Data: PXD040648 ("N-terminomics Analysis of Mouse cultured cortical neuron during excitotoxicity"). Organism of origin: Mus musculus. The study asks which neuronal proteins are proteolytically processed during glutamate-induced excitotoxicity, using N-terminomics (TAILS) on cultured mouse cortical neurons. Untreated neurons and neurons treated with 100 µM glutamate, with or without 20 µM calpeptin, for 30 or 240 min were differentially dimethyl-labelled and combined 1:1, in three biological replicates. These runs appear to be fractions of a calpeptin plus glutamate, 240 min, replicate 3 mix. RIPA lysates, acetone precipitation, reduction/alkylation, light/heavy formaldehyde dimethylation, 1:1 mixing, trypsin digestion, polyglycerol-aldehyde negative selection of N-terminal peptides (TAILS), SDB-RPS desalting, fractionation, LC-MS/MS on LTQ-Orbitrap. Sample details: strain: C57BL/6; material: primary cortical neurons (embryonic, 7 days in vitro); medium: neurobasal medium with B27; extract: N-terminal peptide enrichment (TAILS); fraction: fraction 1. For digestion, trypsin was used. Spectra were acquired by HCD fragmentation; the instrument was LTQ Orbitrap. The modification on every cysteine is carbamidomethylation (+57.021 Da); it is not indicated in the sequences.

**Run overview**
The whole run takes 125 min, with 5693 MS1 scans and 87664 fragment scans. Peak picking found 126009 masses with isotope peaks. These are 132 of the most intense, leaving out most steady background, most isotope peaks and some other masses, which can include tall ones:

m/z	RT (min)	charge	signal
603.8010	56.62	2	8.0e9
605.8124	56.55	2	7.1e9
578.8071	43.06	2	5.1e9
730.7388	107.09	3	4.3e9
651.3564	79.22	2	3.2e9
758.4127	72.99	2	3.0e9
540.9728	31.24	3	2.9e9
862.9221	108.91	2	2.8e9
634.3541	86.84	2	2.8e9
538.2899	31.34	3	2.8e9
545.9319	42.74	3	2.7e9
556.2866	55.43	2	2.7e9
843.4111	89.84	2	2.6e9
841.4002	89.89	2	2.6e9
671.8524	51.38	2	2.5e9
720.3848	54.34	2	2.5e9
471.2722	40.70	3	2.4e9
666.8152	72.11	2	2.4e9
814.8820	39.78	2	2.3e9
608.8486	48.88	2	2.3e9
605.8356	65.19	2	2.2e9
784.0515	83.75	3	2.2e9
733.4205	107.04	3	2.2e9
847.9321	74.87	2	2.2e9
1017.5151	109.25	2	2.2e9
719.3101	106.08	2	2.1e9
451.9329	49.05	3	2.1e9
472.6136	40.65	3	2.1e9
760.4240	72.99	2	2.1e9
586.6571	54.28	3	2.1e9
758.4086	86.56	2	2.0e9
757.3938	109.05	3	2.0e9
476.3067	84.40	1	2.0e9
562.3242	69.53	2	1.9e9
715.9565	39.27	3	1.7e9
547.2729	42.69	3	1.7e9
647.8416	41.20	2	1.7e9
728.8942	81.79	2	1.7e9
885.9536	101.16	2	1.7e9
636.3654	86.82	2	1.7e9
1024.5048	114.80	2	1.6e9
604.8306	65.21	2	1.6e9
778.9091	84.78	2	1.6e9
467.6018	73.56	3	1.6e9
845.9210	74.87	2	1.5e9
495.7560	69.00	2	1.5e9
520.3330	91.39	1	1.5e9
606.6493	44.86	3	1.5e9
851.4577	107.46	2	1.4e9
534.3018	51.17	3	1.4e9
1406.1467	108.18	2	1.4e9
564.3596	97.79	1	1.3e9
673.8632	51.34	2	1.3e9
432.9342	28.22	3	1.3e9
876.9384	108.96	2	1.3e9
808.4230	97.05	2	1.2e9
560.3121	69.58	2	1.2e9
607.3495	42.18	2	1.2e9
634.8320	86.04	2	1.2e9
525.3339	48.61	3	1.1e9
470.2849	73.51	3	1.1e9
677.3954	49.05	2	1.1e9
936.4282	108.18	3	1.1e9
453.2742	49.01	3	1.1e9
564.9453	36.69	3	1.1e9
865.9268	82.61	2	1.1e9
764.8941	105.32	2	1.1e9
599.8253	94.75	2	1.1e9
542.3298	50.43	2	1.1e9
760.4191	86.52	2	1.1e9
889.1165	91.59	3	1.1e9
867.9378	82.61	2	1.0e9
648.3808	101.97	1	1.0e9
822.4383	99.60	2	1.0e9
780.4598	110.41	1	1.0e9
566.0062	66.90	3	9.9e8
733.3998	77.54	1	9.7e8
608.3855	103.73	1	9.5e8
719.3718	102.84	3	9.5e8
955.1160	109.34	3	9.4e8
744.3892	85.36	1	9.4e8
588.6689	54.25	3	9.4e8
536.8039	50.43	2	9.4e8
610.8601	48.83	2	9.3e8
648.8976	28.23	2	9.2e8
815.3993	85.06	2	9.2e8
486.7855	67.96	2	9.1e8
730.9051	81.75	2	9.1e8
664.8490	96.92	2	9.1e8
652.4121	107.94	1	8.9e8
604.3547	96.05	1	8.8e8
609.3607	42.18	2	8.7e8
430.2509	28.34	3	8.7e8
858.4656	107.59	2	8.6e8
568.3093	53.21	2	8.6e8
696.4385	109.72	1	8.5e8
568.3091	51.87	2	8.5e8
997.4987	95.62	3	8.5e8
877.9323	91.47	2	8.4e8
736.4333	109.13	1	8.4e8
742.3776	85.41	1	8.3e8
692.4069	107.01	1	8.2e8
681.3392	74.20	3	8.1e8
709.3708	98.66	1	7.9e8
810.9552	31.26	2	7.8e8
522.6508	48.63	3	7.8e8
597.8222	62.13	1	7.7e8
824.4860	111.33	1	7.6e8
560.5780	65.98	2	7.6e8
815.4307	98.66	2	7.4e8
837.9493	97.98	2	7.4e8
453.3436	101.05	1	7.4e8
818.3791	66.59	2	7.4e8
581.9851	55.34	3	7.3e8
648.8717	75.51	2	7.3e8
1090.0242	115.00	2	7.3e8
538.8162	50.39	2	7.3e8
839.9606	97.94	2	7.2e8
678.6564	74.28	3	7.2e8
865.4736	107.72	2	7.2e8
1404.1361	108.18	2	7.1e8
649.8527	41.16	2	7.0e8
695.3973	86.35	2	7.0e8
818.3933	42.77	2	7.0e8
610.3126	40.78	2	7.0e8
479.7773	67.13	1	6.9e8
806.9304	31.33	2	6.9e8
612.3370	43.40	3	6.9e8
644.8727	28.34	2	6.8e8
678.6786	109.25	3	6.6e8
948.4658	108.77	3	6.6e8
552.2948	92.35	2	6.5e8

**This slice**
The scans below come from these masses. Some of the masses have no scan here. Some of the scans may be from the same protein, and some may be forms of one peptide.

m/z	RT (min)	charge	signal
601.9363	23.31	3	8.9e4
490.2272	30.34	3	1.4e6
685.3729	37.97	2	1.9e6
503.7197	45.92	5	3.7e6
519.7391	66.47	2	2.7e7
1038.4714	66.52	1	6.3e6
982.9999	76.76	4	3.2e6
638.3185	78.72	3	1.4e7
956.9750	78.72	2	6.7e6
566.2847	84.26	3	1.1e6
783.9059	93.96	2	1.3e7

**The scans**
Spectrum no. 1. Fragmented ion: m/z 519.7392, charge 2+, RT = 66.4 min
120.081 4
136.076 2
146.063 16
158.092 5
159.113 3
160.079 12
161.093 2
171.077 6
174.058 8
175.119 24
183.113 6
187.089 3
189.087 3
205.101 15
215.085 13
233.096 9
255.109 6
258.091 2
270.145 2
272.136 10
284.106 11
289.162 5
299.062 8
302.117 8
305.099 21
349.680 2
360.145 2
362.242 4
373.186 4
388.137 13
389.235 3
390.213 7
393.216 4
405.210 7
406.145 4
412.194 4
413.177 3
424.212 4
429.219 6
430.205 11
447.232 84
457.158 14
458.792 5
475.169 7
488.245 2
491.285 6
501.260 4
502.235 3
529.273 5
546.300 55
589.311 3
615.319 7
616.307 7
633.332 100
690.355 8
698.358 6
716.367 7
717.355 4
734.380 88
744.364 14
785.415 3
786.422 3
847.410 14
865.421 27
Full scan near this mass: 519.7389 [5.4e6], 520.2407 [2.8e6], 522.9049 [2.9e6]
Ranked matches:
1. (ac)-MMTSVGTNR, probability 99%
Protein: Ubiquitin-associated protein 2-like (Ubap2l, Q80X50)
Annotated peaks:
a1: 146.063
y1-17: 158.092
int. TS-28: 161.093
int. TS-18: 171.077
b1: 174.058
y1: 175.119
int. TS: 189.087
int. MT-28: 205.101
int. MT-18: 215.085
int. MT: 233.096
y2-17: 272.136
y2: 289.162
b2: 305.099
y3-17: 373.186
b3-18: 388.137
y3: 390.213
b3: 406.145
y8-18^2+: 424.212
y4-18: 429.219
y4-17: 430.205
y4: 447.232
b4-18: 475.169
y5-17: 529.273
y5: 546.300
y6-18: 615.319
y6-17: 616.307
y6: 633.332
y7-18: 716.367
y7-17: 717.355
y7: 734.380
y8-18: 847.410
y8: 865.421

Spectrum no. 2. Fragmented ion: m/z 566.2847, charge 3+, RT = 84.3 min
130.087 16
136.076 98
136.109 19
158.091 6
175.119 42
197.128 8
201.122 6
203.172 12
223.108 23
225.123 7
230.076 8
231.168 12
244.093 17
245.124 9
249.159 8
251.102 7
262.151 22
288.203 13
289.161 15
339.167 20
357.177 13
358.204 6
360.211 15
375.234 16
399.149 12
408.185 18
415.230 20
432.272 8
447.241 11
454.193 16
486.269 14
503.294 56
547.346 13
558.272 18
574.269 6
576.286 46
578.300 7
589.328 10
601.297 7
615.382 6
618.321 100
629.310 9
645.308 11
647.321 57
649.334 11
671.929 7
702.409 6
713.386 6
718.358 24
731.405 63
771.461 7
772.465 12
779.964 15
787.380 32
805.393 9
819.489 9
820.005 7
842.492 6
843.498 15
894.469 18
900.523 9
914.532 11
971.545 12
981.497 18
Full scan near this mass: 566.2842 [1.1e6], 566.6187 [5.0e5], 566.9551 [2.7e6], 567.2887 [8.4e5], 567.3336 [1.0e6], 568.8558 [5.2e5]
Ranked matches:
1. (me2)-TVESEAASYLDQISR, probability 90%
Protein: Proteasome activator complex subunit 3 (Psme3, P61290)
Annotated peaks:
b1: 130.087
imm. Y: 136.076
y1-17: 158.091
y1: 175.119
int. IS: 201.122
int. SY-28: 223.108
int. DQ: 244.093
y2-17: 245.124
int. SY: 251.102
y2: 262.151
int. LDQ: 357.177
y3: 375.234
y4-17: 486.269
y4: 503.294
b5: 574.269
y5-17: 601.297
y5: 618.321
b6: 645.308
y6: 731.405
y7: 894.469
y8: 981.497

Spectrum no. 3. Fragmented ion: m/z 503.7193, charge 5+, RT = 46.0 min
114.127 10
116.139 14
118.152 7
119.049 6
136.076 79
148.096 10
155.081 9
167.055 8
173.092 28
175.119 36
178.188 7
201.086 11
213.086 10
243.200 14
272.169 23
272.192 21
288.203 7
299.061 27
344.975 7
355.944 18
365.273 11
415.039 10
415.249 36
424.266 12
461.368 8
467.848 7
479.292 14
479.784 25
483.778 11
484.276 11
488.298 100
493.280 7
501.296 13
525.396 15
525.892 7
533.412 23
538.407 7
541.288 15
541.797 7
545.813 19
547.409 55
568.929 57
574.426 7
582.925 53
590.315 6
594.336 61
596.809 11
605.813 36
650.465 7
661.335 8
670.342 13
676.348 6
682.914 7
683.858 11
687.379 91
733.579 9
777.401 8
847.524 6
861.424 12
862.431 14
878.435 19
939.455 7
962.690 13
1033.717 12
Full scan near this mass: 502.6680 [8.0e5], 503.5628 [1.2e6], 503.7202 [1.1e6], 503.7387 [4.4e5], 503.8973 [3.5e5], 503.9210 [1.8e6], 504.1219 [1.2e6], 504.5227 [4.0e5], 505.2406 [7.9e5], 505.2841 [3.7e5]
Ranked matches:
1. (me2+4)-VK(me2+4)IVTVK(me2+4)TQAYPDQK(me2+4)PGTSGLR, probability 40%
2. none of these, probability 60%
Protein: Phosphoglucomutase-1 (Pgm1, Q9D0F9), if the peptide is right
Annotated peaks:
imm. Y: 136.076
int. PG: 155.081
y1: 175.119
int. PD: 213.086
y2: 288.203
b9^3+: 365.273
y8^2+: 424.266
y9-18^2+: 479.292
y9-17^2+: 479.784
y9^2+: 488.298
int. PDQK(me2+4): 501.296
b9-18^2+: 538.407
y10^2+: 545.813
b9^2+: 547.409
b10^2+: 582.925
y6: 590.315
y11^2+: 594.336
y7-17: 670.342
y7: 687.379
y8: 847.524

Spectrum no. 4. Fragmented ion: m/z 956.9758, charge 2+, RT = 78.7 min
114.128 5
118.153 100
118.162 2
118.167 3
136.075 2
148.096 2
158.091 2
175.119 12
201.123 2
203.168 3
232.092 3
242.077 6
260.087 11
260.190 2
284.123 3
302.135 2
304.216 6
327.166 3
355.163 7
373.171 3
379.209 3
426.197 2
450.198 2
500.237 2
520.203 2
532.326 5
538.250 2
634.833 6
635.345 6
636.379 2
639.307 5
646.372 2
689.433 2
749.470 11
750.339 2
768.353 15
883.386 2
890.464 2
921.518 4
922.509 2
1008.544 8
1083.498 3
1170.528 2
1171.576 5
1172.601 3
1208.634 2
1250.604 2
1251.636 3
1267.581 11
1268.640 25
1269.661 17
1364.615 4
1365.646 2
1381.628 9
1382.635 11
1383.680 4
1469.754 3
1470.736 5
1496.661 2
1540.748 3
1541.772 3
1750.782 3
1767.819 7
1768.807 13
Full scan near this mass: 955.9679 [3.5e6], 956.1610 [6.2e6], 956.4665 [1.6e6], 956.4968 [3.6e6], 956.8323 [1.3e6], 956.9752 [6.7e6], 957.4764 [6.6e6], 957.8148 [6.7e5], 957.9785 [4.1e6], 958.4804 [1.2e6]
Ranked matches:
1. DGSLASNPYSGDLTK(me2)FGR, probability 85%
2. none of these, probability 15%
Protein: Ubiquitin-associated protein 2-like (Ubap2l, Q80X50)
Annotated peaks:
imm. Y: 136.075
y1-17: 158.091
y1: 175.119
a3: 232.092
b3-18: 242.077
b3: 260.087
b4-18: 355.163
b4: 373.171
y3: 379.209
b5-18: 426.197
int. PYSGD: 520.203
y11^2+: 634.833
y5: 636.379
y6: 749.470
y17-18^2+: 890.464
y8: 921.518
y9: 1008.544
y11-17: 1251.636
y11: 1268.640
y13: 1469.754
y14: 1540.748

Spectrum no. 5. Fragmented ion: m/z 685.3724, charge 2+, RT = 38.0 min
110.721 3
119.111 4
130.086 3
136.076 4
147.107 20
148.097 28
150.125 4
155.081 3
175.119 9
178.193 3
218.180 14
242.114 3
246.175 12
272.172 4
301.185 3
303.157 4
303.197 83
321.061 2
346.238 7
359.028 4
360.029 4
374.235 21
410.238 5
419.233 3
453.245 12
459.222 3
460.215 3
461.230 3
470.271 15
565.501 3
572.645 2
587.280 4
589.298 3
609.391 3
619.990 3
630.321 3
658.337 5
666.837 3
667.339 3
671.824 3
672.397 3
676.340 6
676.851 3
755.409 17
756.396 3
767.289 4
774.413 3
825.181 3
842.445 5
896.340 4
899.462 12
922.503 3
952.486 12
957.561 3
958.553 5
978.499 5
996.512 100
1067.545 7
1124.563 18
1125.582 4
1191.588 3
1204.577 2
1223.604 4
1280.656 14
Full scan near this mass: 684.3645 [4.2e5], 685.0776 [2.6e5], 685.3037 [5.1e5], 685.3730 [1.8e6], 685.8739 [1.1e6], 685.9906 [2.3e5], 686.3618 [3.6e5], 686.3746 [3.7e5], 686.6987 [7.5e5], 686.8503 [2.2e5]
Ranked matches:
1. (me2+4)-GGVGAPGSPSTPPTR, probability 90%
Protein: Protein phosphatase 1H (Ppm1h, Q3UYC0)
Annotated peaks:
a2: 119.111
b2: 147.107
int. PG: 155.081
y1: 175.119
a3: 218.180
int. PGS: 242.114
b3: 246.175
b4: 303.197
a5: 346.238
b5: 374.235
y4-17: 453.245
y4: 470.271
parent-17^2+: 676.851
y7: 755.409
y8: 842.445
y9: 899.462
y10-18: 978.499
y10: 996.512
y11: 1067.545
y12: 1124.563
y14: 1280.656

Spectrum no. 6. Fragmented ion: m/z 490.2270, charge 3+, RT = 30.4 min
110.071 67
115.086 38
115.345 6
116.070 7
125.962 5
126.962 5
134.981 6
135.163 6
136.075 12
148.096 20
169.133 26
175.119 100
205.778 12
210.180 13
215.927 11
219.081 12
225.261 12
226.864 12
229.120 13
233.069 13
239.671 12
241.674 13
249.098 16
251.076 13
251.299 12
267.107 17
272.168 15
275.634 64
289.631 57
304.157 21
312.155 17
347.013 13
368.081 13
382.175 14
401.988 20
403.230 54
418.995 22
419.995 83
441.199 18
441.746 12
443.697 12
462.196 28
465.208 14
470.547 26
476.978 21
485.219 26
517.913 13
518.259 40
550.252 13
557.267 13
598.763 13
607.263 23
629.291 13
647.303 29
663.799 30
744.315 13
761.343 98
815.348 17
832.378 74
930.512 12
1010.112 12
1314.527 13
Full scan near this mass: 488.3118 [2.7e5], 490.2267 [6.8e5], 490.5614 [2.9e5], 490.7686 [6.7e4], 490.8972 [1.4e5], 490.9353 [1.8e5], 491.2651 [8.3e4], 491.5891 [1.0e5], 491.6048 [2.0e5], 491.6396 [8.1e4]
Ranked matches:
1. (me2)-NIDEHANEDVER, probability 90%
Protein: Ras-related protein Rab-10 (Rab10, P61027)
Annotated peaks:
imm. H: 110.071
a1: 115.086
y1: 175.119
int. ID: 229.120
int. EH-18: 249.098
int. EH: 267.107
y2: 304.157
y3: 403.230
y8^2+: 485.219
y4: 518.259
y10^2+: 607.263
y5-18: 629.291
y5: 647.303
y11^2+: 663.799
y6-17: 744.315
y6: 761.343
y7-17: 815.348
y7: 832.378

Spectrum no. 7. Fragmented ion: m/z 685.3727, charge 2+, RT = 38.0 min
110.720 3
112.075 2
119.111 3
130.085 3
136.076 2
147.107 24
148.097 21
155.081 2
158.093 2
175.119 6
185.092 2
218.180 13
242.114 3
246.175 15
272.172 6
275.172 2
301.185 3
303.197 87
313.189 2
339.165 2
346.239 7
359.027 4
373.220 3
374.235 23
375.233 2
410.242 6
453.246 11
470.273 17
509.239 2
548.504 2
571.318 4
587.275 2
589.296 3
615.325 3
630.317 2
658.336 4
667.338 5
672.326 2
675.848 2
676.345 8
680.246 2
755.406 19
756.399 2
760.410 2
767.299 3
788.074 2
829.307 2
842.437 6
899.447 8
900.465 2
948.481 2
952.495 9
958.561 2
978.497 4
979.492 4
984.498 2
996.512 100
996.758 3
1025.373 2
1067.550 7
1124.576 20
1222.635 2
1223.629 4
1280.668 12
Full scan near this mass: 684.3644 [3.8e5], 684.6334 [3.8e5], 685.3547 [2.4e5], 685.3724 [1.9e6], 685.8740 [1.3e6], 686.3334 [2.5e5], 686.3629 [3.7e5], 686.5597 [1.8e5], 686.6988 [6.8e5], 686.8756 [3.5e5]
Same precursor as scan 5 and at about the same time. Shared peaks include that scan's y1, y4, y7, y8, y10, y11, y12 and y14.
Ranked matches:
1. (me2+4)-GGVGAPGSPSTPPTR, probability 90%
Protein: Protein phosphatase 1H (Ppm1h, Q3UYC0)
Annotated peaks:
a2: 119.111
b2: 147.107
int. PG: 155.081
y1-17: 158.093
y1: 175.119
int. SP: 185.092
a3: 218.180
int. PGS: 242.114
b3: 246.175
b4: 303.197
int. PGSP: 339.165
a5: 346.239
y3: 373.220
b5: 374.235
y4-17: 453.246
y4: 470.273
y5: 571.318
y7: 755.406
y8: 842.437
b11: 900.465
y10-18: 978.497
y10-17: 979.492
y10: 996.512
y11: 1067.550
y12: 1124.576
y13: 1223.629
y14: 1280.668

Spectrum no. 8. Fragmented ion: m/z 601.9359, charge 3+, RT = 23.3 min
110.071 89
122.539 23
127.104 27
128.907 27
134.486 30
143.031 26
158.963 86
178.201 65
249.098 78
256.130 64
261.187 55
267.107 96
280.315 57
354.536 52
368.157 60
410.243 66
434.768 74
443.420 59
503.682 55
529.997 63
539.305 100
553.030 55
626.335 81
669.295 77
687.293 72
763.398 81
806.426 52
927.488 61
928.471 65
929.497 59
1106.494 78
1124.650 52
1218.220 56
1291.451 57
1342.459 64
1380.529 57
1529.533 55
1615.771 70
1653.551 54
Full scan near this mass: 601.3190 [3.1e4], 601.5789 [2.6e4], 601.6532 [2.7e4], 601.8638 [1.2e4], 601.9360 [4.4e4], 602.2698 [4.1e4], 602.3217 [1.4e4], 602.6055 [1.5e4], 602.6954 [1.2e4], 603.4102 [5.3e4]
Ranked matches:
1. (ac)-SHTVACGGGGDHSHQVR, probability 90%
Protein: Protein kinase C iota type (Prkci, Q62074)
Annotated peaks:
imm. H: 110.071
b2-18: 249.098
b2: 267.107
b3: 368.157
y4: 539.305
y5: 626.335
y13^2+: 669.295
y6: 763.398
y11: 1106.494

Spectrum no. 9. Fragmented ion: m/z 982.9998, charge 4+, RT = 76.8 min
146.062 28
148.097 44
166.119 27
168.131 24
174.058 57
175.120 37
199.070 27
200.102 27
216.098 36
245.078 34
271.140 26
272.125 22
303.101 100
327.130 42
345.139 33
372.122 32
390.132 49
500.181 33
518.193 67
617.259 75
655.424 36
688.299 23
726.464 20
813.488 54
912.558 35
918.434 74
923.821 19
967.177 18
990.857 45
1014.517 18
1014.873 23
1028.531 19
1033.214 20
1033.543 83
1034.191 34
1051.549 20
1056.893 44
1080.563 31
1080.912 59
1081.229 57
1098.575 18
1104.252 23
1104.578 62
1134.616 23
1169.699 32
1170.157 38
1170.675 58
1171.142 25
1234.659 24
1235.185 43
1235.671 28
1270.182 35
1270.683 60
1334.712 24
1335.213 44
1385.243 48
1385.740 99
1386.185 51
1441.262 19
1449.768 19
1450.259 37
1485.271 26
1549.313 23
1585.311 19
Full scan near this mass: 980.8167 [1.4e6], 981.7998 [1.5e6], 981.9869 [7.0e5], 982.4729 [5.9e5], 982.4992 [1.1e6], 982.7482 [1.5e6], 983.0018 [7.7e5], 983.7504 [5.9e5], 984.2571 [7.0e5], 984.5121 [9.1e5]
Ranked matches:
1. (me2)-M(ox)ESQVAAAGAAETEAEAGK(me2)RPAMGSASQGSLVSAPK(me2)GAVR, probability 40%
2. none of these, probability 60%
Protein: Calmodulin-lysine N-methyltransferase (Camkmt, Q3U2J5), if the peptide is right
Annotated peaks:
y1: 175.120
int. AAG: 200.102
int. GSA: 216.098
int. AAAG: 271.140
int. AAE: 272.125
int. ESQ-18: 327.130
int. ESQ: 345.139
y6: 655.424
y7: 726.464
y8: 813.488
y9: 912.558
y28^3+: 923.821
y32^3+: 1033.214
y33^3+: 1056.893
y34^3+: 1080.563
y35^3+: 1104.252
y35^3+ M+1: 1104.578
y23^2+: 1134.616
y12: 1169.699
y24^2+: 1170.157
y25^2+: 1234.659
y26^2+: 1270.182
y26^2+ M+1: 1270.683
y27^2+: 1334.712
y27^2+ M+1: 1335.213
y28^2+: 1385.243
y28^2+ M+1: 1385.740
y29-17^2+: 1441.262
y29^2+: 1449.768
y29^2+ M+1: 1450.259
y30^2+: 1485.271
y32^2+: 1549.313

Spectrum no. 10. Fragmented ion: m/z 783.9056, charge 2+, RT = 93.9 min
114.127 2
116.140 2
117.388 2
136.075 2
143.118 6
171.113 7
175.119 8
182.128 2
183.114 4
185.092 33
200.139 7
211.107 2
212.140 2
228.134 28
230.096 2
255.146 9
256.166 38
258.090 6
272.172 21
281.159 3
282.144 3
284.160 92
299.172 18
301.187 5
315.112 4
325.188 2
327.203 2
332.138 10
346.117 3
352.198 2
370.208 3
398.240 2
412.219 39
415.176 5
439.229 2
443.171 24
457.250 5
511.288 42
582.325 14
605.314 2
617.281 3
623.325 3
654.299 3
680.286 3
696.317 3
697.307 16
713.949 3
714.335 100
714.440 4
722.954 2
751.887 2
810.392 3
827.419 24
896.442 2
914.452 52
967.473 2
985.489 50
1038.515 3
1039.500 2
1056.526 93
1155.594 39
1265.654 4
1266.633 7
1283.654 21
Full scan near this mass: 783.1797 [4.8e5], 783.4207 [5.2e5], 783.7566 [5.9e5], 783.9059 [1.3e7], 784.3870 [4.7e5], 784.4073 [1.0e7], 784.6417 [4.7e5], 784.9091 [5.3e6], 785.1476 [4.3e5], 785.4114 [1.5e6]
Ranked matches:
1. (ac)-AAVQVAASLPCGQPR, probability 99%
Protein: HEAT repeat-containing protein 6 (Heatr6, Q6P1G0)
Annotated peaks:
int. AV-28: 143.118
int. AV: 171.113
y1: 175.119
b2: 185.092
int. VQ-28: 200.139
int. VQ: 228.134
int. PC-28: 230.096
y2-17: 255.146
a3: 256.166
int. PC: 258.090
y2: 272.172
b3: 284.160
int. AVQ: 299.172
int. PCG: 315.112
int. VQV: 327.203
int. CGQ: 346.117
int. QVAA: 370.208
int. AVQV: 398.240
b4: 412.219
int. PCGQ: 443.171
y4: 457.250
b5: 511.288
b6: 582.325
y5: 617.281
y6-17: 697.307
y6: 714.335
y7-17: 810.392
y7: 827.419
y8-18: 896.442
y8: 914.452
y9-18: 967.473
y9: 985.489
y10-18: 1038.515
y10-17: 1039.500
y10: 1056.526
y11: 1155.594
y12-17: 1266.633
y12: 1283.654

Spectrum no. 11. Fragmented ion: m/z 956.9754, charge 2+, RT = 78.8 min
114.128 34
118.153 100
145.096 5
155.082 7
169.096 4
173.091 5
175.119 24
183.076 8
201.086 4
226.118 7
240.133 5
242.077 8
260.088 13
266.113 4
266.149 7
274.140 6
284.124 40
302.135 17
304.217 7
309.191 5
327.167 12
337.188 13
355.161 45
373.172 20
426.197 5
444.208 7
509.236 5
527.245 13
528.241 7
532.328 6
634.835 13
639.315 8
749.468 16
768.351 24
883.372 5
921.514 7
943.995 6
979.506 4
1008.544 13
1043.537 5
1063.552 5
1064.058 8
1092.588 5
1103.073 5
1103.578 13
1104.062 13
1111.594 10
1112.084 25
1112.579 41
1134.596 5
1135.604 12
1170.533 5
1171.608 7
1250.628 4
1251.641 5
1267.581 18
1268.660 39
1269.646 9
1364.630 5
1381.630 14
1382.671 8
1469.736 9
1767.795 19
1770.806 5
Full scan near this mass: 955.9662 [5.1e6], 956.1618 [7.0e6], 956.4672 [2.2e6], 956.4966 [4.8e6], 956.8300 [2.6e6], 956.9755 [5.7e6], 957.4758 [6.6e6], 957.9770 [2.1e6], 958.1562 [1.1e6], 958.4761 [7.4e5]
Same precursor as scan 4 and at about the same time. Recurring here: scan 4's b4, y1, y6, y8, y9, y11, y11^2+ and y13.
Ranked matches:
1. DGSLASNPYSGDLTK(me2)FGR, probability 85%
2. none of these, probability 15%
Protein: Ubiquitin-associated protein 2-like (Ubap2l, Q80X50)
Annotated peaks:
y1: 175.119
b3-18: 242.077
b3: 260.088
b4-18: 355.161
b4: 373.172
b5-18: 426.197
b5: 444.208
y11^2+: 634.835
y6: 749.468
y8: 921.514
y9: 1008.544
y10: 1171.608
y11-17: 1251.641
y11: 1268.660
y13: 1469.736

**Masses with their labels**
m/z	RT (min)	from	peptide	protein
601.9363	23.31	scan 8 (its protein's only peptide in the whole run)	(ac)-SHTVACGGGGDHSHQVR	Prkci (rests on one peptide)
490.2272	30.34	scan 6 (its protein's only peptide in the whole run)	(me2)-NIDEHANEDVER	Rab10 (rests on one peptide)
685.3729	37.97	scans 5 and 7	(me2+4)-GGVGAPGSPSTPPTR	Ppm1h
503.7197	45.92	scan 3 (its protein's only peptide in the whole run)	(me2+4)-VK(me2+4)IVTVK(me2+4)TQAYPDQK(me2+4)PGTSGLR (only a guess)	Pgm1, if the peptide is right (rests on one peptide)
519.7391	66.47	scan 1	(ac)-MMTSVGTNR	Ubap2l
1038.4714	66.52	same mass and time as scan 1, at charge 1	(ac)-MMTSVGTNR	Ubap2l
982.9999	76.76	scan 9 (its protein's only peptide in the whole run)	(me2)-M(ox)ESQVAAAGAAETEAEAGK(me2)RPAMGSASQGSLVSAPK(me2)GAVR (only a guess)	Camkmt, if the peptide is right (rests on one peptide)
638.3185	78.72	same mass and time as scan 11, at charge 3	DGSLASNPYSGDLTK(me2)FGR	Ubap2l
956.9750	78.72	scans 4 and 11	DGSLASNPYSGDLTK(me2)FGR	Ubap2l
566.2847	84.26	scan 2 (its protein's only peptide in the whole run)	(me2)-TVESEAASYLDQISR	Psme3 (rests on one peptide)
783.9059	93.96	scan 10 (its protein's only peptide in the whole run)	(ac)-AAVQVAASLPCGQPR	Heatr6 (rests on one peptide)

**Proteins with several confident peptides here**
- Scans 1, 4 and 11: 2 peptides of Ubiquitin-associated protein 2-like (Ubap2l, Q80X50). These scans cover residues 1-9 and 870-887 of its 1107 residues.